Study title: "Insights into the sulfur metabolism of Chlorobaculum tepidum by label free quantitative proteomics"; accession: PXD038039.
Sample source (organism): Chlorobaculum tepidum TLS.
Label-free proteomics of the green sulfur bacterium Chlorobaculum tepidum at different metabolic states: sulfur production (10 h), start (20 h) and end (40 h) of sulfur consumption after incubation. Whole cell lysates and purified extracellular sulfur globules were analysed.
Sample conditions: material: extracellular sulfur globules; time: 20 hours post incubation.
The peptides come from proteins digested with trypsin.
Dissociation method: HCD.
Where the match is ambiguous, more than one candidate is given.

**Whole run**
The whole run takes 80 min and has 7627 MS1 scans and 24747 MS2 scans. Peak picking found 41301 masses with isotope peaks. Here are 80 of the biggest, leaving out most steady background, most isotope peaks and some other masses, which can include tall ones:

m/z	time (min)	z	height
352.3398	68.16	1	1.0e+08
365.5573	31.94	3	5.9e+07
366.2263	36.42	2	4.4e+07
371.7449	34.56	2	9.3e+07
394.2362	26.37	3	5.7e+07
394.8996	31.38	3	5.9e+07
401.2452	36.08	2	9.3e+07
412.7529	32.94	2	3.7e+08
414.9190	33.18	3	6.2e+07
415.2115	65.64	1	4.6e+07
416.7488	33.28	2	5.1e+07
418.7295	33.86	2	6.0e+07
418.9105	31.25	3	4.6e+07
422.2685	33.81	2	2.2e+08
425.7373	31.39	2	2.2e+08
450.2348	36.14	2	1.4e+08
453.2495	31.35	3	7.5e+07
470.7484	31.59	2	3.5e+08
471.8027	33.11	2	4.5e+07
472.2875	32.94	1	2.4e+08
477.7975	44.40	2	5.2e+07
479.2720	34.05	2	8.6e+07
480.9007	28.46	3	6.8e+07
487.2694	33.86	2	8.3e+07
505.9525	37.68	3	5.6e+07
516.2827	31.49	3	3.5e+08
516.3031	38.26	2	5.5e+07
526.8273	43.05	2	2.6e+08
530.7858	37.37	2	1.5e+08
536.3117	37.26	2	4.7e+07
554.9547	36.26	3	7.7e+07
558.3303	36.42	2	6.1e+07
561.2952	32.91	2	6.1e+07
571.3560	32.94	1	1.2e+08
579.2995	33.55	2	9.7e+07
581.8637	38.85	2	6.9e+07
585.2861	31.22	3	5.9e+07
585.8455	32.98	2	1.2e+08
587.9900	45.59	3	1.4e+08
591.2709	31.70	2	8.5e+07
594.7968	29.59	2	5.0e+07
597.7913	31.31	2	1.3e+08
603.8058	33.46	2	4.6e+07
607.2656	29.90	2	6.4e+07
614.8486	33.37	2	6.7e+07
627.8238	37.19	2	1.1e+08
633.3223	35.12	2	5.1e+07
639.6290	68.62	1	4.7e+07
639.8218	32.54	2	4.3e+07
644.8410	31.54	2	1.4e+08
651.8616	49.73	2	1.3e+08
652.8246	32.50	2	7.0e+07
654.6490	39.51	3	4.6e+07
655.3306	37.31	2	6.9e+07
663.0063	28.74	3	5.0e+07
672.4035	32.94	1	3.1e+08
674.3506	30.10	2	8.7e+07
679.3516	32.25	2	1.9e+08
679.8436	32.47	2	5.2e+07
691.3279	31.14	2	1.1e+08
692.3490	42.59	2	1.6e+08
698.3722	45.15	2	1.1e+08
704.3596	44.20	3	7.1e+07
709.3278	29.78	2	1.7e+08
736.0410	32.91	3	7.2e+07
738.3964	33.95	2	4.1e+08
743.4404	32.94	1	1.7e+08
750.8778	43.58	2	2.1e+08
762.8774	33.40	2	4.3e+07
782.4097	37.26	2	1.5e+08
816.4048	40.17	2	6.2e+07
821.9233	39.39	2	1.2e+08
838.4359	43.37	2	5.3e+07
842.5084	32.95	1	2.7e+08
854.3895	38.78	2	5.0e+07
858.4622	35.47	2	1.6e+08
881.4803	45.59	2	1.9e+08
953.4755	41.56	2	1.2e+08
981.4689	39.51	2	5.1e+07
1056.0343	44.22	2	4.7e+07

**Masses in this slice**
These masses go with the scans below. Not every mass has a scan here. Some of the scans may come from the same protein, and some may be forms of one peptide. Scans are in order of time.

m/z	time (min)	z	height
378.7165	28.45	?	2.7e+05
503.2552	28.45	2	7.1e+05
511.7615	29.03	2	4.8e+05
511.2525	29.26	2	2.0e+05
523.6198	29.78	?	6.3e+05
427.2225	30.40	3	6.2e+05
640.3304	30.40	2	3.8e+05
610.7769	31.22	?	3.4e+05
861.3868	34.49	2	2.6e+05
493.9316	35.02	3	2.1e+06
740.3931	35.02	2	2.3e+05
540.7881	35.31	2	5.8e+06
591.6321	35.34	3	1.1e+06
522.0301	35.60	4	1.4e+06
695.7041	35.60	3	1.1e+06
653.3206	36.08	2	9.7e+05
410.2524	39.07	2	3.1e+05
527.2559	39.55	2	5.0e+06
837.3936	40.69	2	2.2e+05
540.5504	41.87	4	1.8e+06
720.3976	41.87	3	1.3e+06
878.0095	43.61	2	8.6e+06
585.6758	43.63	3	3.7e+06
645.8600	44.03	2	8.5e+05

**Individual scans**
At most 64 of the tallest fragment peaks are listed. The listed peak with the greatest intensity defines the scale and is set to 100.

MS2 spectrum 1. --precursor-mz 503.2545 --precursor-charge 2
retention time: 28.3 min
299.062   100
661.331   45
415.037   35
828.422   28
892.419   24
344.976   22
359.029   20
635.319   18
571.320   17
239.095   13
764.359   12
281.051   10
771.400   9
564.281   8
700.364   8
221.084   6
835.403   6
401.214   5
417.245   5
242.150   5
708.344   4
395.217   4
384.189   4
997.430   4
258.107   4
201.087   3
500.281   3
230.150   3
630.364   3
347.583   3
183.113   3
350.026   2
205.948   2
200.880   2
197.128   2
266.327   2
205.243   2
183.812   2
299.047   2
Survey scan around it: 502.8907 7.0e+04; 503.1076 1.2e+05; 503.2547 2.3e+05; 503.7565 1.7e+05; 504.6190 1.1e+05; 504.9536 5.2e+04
Peak identities: 417.245 [y3], 564.281 [y4], 635.319 [y5], 764.359 [y6], 835.403 [y7], 892.419 [y8], 242.150 [b3], 500.281 [y4-CH4SO], 571.320 [y5-CH4SO], 700.364 [y6-CH4SO], 771.400 [y7-CH4SO], 828.422 [y8-CH4SO]
Putative peptide: LGAEAM[Oxidation]IER (secure, 99%)

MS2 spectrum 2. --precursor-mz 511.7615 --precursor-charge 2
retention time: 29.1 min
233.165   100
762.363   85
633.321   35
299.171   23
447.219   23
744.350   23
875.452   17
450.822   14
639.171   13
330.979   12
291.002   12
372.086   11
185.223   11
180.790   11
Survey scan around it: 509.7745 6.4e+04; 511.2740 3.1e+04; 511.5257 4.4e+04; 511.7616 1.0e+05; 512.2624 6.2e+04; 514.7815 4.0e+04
Peak identities: 447.219 [y4], 633.321 [y6], 762.363 [y7], 875.452 [y8], 744.350 [b7-NH3], 233.165 [a2]
Putative peptide: FIESVQGDK (secure, 99%)

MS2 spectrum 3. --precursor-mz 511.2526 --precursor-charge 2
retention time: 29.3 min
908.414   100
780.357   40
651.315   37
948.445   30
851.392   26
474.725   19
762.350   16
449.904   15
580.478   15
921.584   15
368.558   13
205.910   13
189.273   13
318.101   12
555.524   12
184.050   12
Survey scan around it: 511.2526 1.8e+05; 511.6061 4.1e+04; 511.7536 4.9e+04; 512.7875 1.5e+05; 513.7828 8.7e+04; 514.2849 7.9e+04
Against scan 1, this peptide measures about 16.00 Da heavier. Moved by the same mass: that scan's y5 to 651.315, y6 to 780.357, y7 to 851.392, y8 to 908.414.
Peak identities: 651.315 [y5], 780.357 [y6], 851.392 [y7], 908.414 [y8], 762.350 [y6-H2O]
Putative peptide: LGAEAM[Dioxidation]IER (probable, 85%)

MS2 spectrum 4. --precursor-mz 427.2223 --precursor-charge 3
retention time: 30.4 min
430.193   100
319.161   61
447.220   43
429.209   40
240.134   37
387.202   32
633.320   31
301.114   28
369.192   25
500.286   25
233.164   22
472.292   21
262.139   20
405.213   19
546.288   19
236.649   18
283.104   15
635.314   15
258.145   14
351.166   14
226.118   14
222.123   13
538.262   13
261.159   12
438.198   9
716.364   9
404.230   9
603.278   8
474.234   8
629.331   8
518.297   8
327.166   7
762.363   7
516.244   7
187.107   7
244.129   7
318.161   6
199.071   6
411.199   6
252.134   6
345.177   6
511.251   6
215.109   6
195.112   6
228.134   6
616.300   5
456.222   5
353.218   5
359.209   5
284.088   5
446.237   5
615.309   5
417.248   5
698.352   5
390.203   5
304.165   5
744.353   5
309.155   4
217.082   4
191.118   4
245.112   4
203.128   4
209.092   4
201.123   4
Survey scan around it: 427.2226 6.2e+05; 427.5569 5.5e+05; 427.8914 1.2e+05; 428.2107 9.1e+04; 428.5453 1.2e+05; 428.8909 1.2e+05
Against scan 2, this peptide measures about 257.14 Da heavier. Shared peaks include scan 2's y4, y6 and y7.
Peak identities: 262.139 [y2], 319.161 [y3], 447.220 [y4], 546.288 [y5], 633.320 [y6], 762.363 [y7], 258.145 [b2], 405.213 [b3], 518.297 [b4], 244.129 [y2-H2O], 245.112 [y2-NH3], 429.209 [y4-H2O], 430.193 [y4-NH3], 215.109 [y4-H2O++], 615.309 [y6-H2O], 744.353 [y7-H2O], 240.134 [b2-H2O], 387.202 [b3-H2O], 500.286 [b4-H2O], 629.331 [b5-H2O], 716.364 [b6-H2O], 187.107 [SV internal], 199.071 [ES-H2O internal], 217.082 [ES internal], 228.134 [VQ internal], 233.164 [FI-CO internal], 261.159 [FI internal], 301.114 [QGD internal], 390.203 [FIE internal]
Putative peptide: EKFIESVQGDK (secure, 99%)

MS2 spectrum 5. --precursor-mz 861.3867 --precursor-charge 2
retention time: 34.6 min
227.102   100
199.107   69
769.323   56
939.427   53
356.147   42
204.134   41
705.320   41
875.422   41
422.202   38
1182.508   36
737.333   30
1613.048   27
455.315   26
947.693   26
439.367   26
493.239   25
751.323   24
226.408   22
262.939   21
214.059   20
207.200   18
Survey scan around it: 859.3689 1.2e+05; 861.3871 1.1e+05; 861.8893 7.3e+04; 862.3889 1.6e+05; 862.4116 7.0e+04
Peak identities: 204.134 [y2], 422.202 [y3], 493.239 [y4], 769.323 [y6], 939.427 [y8], 1182.508 [y10], 705.320 [y6-CH4SO], 875.422 [y8-CH4SO], 356.147 [PEE internal]
Putative peptide: IAPEENEGLM[Oxidation]EAW[Dioxidation]GK (uncertain, 40%)

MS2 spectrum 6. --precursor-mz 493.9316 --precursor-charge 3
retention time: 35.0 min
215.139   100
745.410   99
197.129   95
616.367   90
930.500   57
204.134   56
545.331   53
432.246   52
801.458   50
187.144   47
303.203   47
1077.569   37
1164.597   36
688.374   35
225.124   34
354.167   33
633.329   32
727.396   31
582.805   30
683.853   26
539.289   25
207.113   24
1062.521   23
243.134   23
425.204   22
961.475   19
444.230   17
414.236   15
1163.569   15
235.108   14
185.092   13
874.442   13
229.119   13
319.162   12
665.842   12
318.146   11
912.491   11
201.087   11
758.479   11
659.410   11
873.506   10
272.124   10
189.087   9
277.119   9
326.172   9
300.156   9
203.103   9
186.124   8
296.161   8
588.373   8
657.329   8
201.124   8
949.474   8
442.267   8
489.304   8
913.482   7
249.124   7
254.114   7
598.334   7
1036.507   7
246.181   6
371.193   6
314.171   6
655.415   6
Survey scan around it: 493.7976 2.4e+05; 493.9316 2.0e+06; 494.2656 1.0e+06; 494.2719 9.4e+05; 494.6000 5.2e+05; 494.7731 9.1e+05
Peak identities: 204.134 [y2], 319.162 [y3], 688.374 [y6], 801.458 [y7], 930.500 [y8], 1077.569 [y9], 539.289 [y9++], 1164.597 [y10], 582.805 [y10++], 633.329 [y11++], 683.853 [y12++], 215.139 [b2], 186.124 [y2-H2O], 912.491 [y8-H2O], 913.482 [y8-NH3], 197.129 [b2-H2O], 187.144 [a2], 185.092 [TT-H2O internal], 189.087 [TS internal], 203.103 [TT internal], 207.113 [SF-CO internal], 225.124 [EL-H2O internal], 235.108 [SF internal], 243.134 [EL internal], 249.124 [FE-CO internal], 272.124 [VDG internal], 277.119 [FE internal]
Putative peptide: ITTSFELNRVDGK (secure, 99%)
Apparently also in the isolation window: IDVAVATVAK, charge 2, m/z 493.80; its peaks: 229.119 [b2], 489.304 [y5], 588.373 [y6], 659.410 [y7], 758.479 [y8], 873.506 [y9]

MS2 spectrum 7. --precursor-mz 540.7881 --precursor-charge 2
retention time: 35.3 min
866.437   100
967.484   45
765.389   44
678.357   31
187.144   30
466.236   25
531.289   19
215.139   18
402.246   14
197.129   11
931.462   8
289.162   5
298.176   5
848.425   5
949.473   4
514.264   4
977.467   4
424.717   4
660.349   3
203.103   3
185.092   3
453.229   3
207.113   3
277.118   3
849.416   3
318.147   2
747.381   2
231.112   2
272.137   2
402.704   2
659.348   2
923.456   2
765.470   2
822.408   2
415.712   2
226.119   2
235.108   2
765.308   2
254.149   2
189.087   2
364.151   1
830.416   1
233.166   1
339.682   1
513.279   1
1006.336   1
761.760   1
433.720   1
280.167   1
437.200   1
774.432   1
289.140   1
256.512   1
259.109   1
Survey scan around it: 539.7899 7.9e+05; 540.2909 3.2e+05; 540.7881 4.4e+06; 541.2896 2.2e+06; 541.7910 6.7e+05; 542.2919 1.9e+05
Against scan 6, the neutral mass is about 399.21 Da lighter. The peaks in common include that scan's b2. Moved by the same mass, divided by the ion's charge: that scan's y6 to 289.162 (y2 here), y7 to 402.246 (y3 here), y8 to 531.289 (y4 here), y9 to 678.357 (y5 here), y9++ to 339.682 (y5++ here).
Peak identities: 289.162 [y2], 402.246 [y3], 531.289 [y4], 678.357 [y5], 339.682 [y5++], 765.389 [y6], 866.437 [y7], 433.720 [y7++], 967.484 [y8], 215.139 [b2], 272.137 [y2-NH3], 513.279 [y4-H2O], 514.264 [y4-NH3], 660.349 [y5-H2O], 747.381 [y6-H2O], 848.425 [y7-H2O], 849.416 [y7-NH3], 424.717 [y7-H2O++], 949.473 [y8-H2O], 197.129 [b2-H2O], 298.176 [b3-H2O], 187.144 [a2], 185.092 [TT-H2O internal], 189.087 [TS internal], 203.103 [TT internal], 207.113 [SF-CO internal], 235.108 [SF internal], 259.109 [FE-H2O internal], 277.118 [FE internal], 364.151 [SFE internal], 437.200 [TTSF internal]
Putative peptide: ITTSFELNR (secure, 99%)

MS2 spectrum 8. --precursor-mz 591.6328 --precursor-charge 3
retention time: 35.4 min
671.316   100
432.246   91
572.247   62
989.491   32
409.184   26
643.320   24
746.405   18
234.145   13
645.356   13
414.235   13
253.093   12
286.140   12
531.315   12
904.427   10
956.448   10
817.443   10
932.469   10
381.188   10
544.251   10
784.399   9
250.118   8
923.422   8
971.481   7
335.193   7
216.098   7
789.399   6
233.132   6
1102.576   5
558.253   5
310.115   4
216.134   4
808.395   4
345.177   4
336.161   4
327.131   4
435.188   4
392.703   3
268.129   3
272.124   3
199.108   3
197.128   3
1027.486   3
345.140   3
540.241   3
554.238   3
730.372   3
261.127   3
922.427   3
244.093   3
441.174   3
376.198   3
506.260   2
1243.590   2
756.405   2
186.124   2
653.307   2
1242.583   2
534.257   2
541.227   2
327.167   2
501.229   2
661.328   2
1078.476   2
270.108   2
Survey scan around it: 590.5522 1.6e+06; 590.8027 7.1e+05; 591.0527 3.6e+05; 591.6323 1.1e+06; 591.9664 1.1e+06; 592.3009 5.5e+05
Peak identities: 234.145 [y2], 335.193 [y3], 432.246 [y4], 531.315 [y5], 645.356 [y6], 746.405 [y7], 817.443 [y8], 932.469 [y9], 989.491 [y10], 1102.576 [y11], 253.093 [b2], 310.115 [b3], 409.184 [b4], 572.247 [b5], 671.316 [b6], 336.161 [b6++], 784.399 [b7], 392.703 [b7++], 956.448 [b9], 1027.486 [b10], 1242.583 [b12], 216.134 [y2-H2O], 414.235 [y4-H2O], 971.481 [y10-H2O], 554.238 [b5-H2O], 653.307 [b6-H2O], 381.188 [a4], 544.251 [a5], 643.320 [a6], 756.405 [a7], 197.128 [VP internal], 199.108 [PT internal], 216.098 [TN internal], 244.093 [GDA internal], 272.124 [DGV internal], 286.140 [IGD internal], 345.140 [GDAT internal], 435.188 [DGVY internal], 1243.590 [b12 M+1]
Putative peptide: HDGVYVIGDATNVPTSK (secure, 99%)

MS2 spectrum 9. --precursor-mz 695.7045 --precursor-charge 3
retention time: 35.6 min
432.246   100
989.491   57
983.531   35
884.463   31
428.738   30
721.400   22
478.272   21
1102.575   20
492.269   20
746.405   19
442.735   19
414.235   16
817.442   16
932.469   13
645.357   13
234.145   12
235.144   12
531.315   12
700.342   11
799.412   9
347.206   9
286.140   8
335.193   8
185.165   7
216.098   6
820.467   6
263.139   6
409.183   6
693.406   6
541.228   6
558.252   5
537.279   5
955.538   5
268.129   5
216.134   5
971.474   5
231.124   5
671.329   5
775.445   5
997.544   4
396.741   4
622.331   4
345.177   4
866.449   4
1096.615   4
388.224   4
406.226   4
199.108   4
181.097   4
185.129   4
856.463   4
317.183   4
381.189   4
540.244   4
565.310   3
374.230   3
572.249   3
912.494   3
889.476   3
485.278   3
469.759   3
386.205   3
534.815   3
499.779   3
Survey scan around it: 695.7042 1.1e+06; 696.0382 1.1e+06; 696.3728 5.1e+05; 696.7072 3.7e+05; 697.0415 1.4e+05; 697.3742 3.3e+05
Relative to scan 8, this peptide measures about 312.22 Da heavier. Recurring here: that scan's y4, y5, y6, y7, y8, y9, y10 and y11. Moved by the same mass: scan 8's b2 to 565.310 (b5 here), b3 to 622.331 (b6 here), b4 to 721.400 (b7 here), b5 to 884.463 (b8 here), b6 to 983.531 (b9 here).
Peak identities: 234.145 [y2], 335.193 [y3], 432.246 [y4], 531.315 [y5], 645.357 [y6], 746.405 [y7], 817.442 [y8], 932.469 [y9], 989.491 [y10], 1102.575 [y11], 185.129 [b2], 565.310 [b5], 622.331 [b6], 721.400 [b7], 884.463 [b8], 442.735 [b8++], 983.531 [b9], 492.269 [b9++], 1096.615 [b10], 216.134 [y2-H2O], 317.183 [y3-H2O], 414.235 [y4-H2O], 971.474 [y10-H2O], 866.449 [b8-H2O], 693.406 [a7], 856.463 [a8], 955.538 [a9], 181.097 [PT-H2O internal], 199.108 [PT internal], 216.098 [TN internal], 235.144 [VY-CO internal], 263.139 [VY internal], 286.140 [IGD internal], 381.189 [KHD internal], 386.205 [ATNV internal], 409.183 [HDGV internal]
Putative peptide: ALKHDGVYVIGDATNVPTSK (secure, 99%)

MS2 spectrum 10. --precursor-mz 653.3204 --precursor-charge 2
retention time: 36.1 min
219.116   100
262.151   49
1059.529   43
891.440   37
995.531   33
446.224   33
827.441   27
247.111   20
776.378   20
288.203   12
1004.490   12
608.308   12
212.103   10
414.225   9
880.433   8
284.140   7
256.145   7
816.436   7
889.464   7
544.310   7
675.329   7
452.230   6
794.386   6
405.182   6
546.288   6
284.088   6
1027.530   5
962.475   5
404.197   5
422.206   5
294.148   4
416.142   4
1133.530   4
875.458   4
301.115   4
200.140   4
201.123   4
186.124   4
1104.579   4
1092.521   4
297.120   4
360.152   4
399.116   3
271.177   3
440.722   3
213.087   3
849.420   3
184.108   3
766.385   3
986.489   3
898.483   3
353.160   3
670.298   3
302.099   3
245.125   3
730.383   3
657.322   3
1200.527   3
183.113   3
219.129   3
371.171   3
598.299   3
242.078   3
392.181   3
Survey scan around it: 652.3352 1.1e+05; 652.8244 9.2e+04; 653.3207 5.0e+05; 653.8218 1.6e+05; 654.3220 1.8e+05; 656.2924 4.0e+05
Peak identities: 294.148 [y2], 422.206 [y3], 608.308 [y5], 794.386 [y6], 891.440 [y7], 446.224 [y7++], 962.475 [y8], 1059.529 [y9], 247.111 [b2], 404.197 [y3-H2O], 405.182 [y3-NH3], 544.310 [y5-CH4SO], 776.378 [y6-H2O], 827.441 [y7-CH4SO], 414.225 [y7-CH4SO++], 898.483 [y8-CH4SO], 995.531 [y9-CH4SO], 183.113 [b2-CH4SO], 219.116 [a2], 256.145 [PW-CO internal], 284.140 [PW internal], 353.160 [PWS-H2O internal], 371.171 [PWS internal], 452.230 [PAPW internal], 598.299 [PWSVQ internal]
Putative peptide: M[Oxidation]VPAPWSVQM[Oxidation]K (secure, 99%)

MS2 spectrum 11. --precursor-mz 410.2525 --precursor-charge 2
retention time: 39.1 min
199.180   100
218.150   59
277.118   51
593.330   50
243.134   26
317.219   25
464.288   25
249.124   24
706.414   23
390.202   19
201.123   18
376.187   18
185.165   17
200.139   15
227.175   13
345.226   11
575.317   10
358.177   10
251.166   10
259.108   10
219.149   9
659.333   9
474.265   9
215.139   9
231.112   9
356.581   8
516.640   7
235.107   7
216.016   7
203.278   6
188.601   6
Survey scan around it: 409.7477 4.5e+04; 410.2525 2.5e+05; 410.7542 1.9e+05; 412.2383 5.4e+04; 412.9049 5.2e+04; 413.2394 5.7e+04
Peak identities: 218.150 [y2], 317.219 [y3], 464.288 [y4], 593.330 [y5], 706.414 [y6], 227.175 [b2], 200.139 [y2-H2O], 201.123 [y2-NH3], 575.317 [y5-H2O], 199.180 [a2], 215.139 [LE-CO internal], 243.134 [LE internal], 249.124 [EF-CO internal], 259.108 [EF-H2O internal], 277.118 [EF internal], 358.177 [EFV-H2O internal], 376.187 [EFV internal], 390.202 [LEF internal]
Putative peptide: LLEFVAK (secure, 99%)

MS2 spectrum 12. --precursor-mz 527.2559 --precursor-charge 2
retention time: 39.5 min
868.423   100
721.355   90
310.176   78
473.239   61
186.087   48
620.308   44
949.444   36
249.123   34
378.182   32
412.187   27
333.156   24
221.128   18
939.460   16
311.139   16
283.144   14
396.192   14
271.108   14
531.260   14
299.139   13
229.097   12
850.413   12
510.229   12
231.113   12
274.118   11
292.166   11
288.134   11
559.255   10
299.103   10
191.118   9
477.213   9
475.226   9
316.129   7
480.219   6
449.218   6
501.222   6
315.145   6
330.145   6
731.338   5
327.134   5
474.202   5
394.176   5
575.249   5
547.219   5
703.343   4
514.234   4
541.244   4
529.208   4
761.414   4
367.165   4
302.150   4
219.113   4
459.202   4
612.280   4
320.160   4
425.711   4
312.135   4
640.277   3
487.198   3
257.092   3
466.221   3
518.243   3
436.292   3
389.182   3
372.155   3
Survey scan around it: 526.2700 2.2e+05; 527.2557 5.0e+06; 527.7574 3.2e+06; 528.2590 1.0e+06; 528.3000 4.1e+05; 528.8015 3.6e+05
Peak identities: 310.176 [y2], 473.239 [y3], 620.308 [y4], 721.355 [y5], 868.423 [y6], 939.460 [y7], 186.087 [b2], 333.156 [b3], 292.166 [y2-H2O], 703.343 [y5-H2O], 850.413 [y6-H2O], 425.711 [y6-H2O++], 315.145 [b3-H2O], 316.129 [b3-NH3], 191.118 [AF-CO internal], 219.113 [AF internal], 221.128 [FT-CO internal], 231.113 [FT-H2O internal], 249.123 [FT internal], 283.144 [FY-CO internal], 299.139 [YY-CO internal], 302.150 [AFT-H2O internal], 311.139 [FY internal], 320.160 [AFT internal], 327.134 [YY internal], 378.182 [FTF-H2O internal], 394.176 [TFY-H2O internal], 396.192 [FTF internal], 412.187 [TFY internal], 474.202 [FYY internal], 559.255 [FTFY internal], 575.249 [TFYY internal]
Putative peptide: NAFTFYYK (secure, 99%)

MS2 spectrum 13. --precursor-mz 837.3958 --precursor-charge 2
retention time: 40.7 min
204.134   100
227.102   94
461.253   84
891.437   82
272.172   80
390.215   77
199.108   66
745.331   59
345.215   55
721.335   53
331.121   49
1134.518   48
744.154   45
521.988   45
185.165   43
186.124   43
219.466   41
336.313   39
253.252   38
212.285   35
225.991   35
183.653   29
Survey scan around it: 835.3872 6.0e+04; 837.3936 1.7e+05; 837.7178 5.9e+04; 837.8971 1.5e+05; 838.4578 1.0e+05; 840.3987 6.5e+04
Peak identities: 204.134 [y2], 390.215 [y3], 461.253 [y4], 721.335 [y6], 891.437 [y8], 1134.518 [y10], 745.331 [y13++], 186.124 [y2-H2O], 199.108 [PE-CO internal], 227.102 [PE internal]
Putative peptide: IAPEENEGLMEAWGK (secure, 99%)

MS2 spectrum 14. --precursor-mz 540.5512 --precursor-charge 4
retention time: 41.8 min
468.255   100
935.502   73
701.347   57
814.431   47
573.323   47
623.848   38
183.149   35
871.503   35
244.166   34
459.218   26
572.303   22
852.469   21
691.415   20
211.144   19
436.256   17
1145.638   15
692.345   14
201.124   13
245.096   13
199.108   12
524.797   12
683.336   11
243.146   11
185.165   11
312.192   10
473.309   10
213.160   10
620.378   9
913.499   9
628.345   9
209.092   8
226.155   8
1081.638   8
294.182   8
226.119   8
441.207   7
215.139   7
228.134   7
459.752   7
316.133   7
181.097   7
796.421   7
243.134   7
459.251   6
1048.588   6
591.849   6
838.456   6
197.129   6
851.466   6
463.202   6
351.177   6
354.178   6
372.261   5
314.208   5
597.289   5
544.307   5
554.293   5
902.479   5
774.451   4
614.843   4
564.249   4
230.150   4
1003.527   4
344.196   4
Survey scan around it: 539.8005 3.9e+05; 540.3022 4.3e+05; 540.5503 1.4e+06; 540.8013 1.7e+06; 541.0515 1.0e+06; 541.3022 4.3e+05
Peak identities: 244.166 [y2], 372.261 [y3], 473.309 [y4], 620.378 [y5], 691.415 [y6], 838.456 [y7], 935.502 [y8], 468.255 [y8++], 1048.588 [y9], 524.797 [y9++], 1145.638 [y10], 573.323 [y10++], 623.848 [y11++], 243.146 [b2], 459.218 [b4], 572.303 [b5], 701.347 [b6], 351.177 [b6++], 814.431 [b7], 913.499 [b8], 226.155 [y2-H2O], 774.451 [y7-CH4SO], 871.503 [y8-CH4SO], 436.256 [y8-CH4SO++], 459.251 [y8-H2O++], 1081.638 [y10-CH4SO], 591.849 [y11-CH4SO++], 614.843 [y11-H2O++], 226.119 [b2-NH3], 441.207 [b4-H2O], 554.293 [b5-H2O], 683.336 [b6-H2O], 796.421 [b7-H2O], 544.307 [a5], 181.097 [TP-H2O internal], 183.149 [PL-CO internal], 185.165 [LV-CO internal], 199.108 [TP internal], 201.124 [VT internal], 211.144 [PL internal], 213.160 [LV internal], 215.139 [EI-CO internal], 230.150 [TK internal], 243.134 [EI internal], 245.096 [PM[Oxidation] internal], 294.182 [TPL-H2O internal], 312.192 [TPL internal], 314.208 [LVT internal], 316.133 [PM[Oxidation]A internal], 463.202 [PM[Oxidation]AF internal], 564.249 [PM[Oxidation]AFT internal], 692.345 [PM[Oxidation]AFTK internal], 459.752 [y8-H2O++ M+1]
Putative peptide: NKSEIELVTPLPM[Oxidation]AFTKPK (secure, 99%)

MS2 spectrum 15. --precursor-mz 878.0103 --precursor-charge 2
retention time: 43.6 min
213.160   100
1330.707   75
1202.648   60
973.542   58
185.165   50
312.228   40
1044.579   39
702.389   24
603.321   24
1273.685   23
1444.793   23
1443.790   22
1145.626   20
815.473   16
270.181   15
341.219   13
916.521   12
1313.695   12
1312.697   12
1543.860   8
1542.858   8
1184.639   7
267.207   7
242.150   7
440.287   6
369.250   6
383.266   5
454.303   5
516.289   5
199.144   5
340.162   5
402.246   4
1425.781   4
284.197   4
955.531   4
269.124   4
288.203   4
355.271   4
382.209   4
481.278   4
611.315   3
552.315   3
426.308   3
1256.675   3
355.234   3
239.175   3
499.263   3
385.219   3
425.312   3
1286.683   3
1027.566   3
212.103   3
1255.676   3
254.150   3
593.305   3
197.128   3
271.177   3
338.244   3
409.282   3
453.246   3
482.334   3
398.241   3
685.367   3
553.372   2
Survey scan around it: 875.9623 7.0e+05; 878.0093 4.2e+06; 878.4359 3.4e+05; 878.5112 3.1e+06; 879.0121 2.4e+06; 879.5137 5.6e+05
Peak identities: 288.203 [y2], 402.246 [y3], 516.289 [y4], 603.321 [y5], 702.389 [y6], 815.473 [y7], 916.521 [y8], 973.542 [y9], 1044.579 [y10], 1145.626 [y11], 1202.648 [y12], 1273.685 [y13], 1330.707 [y14], 1443.790 [y15], 1542.858 [y16], 213.160 [b2], 312.228 [b3], 425.312 [b4], 482.334 [b5], 553.372 [b6], 271.177 [y2-NH3], 385.219 [y3-NH3], 499.263 [y4-NH3], 685.367 [y6-NH3], 955.531 [y9-H2O], 1184.639 [y12-H2O], 1255.676 [y13-H2O], 1312.697 [y14-H2O], 1425.781 [y15-H2O], 185.165 [a2], 199.144 [VV internal], 242.150 [LGA internal], 270.181 [VLG internal], 341.219 [VLGA internal], 369.250 [VVLG internal], 1256.675 [y13-H2O M+1], 1313.695 [y14-H2O M+1], 1444.793 [y15 M+1], 1543.860 [y16 M+1]
Putative peptide: IVVLGAGTAGTIVSNNLR (secure, 99%)

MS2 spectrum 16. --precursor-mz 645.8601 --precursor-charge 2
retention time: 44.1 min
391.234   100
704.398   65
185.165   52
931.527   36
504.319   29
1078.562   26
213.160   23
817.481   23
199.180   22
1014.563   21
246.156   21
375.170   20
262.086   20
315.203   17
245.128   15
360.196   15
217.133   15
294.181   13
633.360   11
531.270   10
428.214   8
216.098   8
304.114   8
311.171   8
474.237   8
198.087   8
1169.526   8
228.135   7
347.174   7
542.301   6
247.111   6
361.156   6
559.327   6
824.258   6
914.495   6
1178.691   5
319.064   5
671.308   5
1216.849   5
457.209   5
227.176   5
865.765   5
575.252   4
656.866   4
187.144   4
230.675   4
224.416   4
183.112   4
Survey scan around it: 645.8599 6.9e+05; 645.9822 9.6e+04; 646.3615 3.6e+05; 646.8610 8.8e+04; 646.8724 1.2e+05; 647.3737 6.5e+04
Peak identities: 294.181 [y2], 391.234 [y3], 504.319 [y4], 633.360 [y5], 704.398 [y6], 817.481 [y7], 931.527 [y8], 1078.562 [y9], 213.160 [b2], 360.196 [b3], 474.237 [b4], 914.495 [y8-NH3], 1014.563 [y9-CH4SO], 531.270 [y9-NH3++], 457.209 [b4-NH3], 185.165 [a2], 217.133 [PF-CO internal], 228.135 [NI internal], 245.128 [PF internal], 247.111 [VM[Oxidation] internal], 262.086 [M[Oxidation]N internal], 361.156 [VM[Oxidation]N internal], 375.170 [M[Oxidation]NI internal], 428.214 [NIAE internal]
Putative peptide: LVM[Oxidation]NIAELPFK (secure, 99%)

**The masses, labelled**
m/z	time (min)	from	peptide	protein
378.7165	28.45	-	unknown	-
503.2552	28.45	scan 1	LGAEAM[Oxidation]IER	bchP
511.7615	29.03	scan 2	FIESVQGDK	Sulfide dehydrogenase, flavoprotein subunit, putative (Q8KDM1)
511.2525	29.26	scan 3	LGAEAM[Dioxidation]IER	bchP
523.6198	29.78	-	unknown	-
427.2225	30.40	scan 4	EKFIESVQGDK	Sulfide dehydrogenase, flavoprotein subunit, putative (Q8KDM1)
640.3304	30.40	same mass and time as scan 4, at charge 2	EKFIESVQGDK	Sulfide dehydrogenase, flavoprotein subunit, putative (Q8KDM1)
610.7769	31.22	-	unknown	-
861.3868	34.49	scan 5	IAPEENEGLM[Oxidation]EAW[Dioxidation]GK (only a guess)	Sulfide dehydrogenase, flavoprotein subunit, putative (Q8KDM1), if the peptide is right
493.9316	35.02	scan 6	ITTSFELNRVDGK	Sulfide dehydrogenase, flavoprotein subunit, putative (Q8KDM1)
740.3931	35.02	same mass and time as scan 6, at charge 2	ITTSFELNRVDGK	Sulfide dehydrogenase, flavoprotein subunit, putative (Q8KDM1)
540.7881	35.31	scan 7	ITTSFELNR	Sulfide dehydrogenase, flavoprotein subunit, putative (Q8KDM1)
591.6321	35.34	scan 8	HDGVYVIGDATNVPTSK	Sulfide dehydrogenase, flavoprotein subunit, putative (Q8KDM1)
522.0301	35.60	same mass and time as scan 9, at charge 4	ALKHDGVYVIGDATNVPTSK	Sulfide dehydrogenase, flavoprotein subunit, putative (Q8KDM1)
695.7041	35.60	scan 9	ALKHDGVYVIGDATNVPTSK	Sulfide dehydrogenase, flavoprotein subunit, putative (Q8KDM1)
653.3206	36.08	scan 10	M[Oxidation]VPAPWSVQM[Oxidation]K	bchP
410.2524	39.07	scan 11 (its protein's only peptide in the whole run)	LLEFVAK	Uncharacterized protein (Q8KCV6) (rests on one peptide)
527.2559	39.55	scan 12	NAFTFYYK	Sulfide dehydrogenase, flavoprotein subunit, putative (Q8KDM1)
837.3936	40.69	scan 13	IAPEENEGLMEAWGK	Sulfide dehydrogenase, flavoprotein subunit, putative (Q8KDM1)
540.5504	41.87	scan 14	NKSEIELVTPLPM[Oxidation]AFTKPK	Sulfide dehydrogenase, flavoprotein subunit, putative (Q8KDM1)
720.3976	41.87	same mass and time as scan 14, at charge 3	NKSEIELVTPLPM[Oxidation]AFTKPK	Sulfide dehydrogenase, flavoprotein subunit, putative (Q8KDM1)
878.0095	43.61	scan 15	IVVLGAGTAGTIVSNNLR	Sulfide dehydrogenase, flavoprotein subunit, putative (Q8KDM1)
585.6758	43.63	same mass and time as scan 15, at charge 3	IVVLGAGTAGTIVSNNLR	Sulfide dehydrogenase, flavoprotein subunit, putative (Q8KDM1)
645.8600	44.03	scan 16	LVM[Oxidation]NIAELPFK	Sulfide dehydrogenase, flavoprotein subunit, putative (Q8KDM1)

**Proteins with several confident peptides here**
- Scans 1, 3 and 10: 2 peptides of Geranylgeranyl diphosphate reductase (bchP, Q8KAB0). These scans cover residues 288-296 and 360-370 of its 383 residues.
- Scans 2, 4, 6, 7, 8, 9, 12, 13, 14, 15 and 16: 11 peptides of Sulfide dehydrogenase, flavoprotein subunit, putative (CT1025, Q8KDM1). These scans cover residues 5-22, 108-130, 148-158, 181-199, 215-238 and 277-296 of its 408 residues. Scan 5 may belong here too.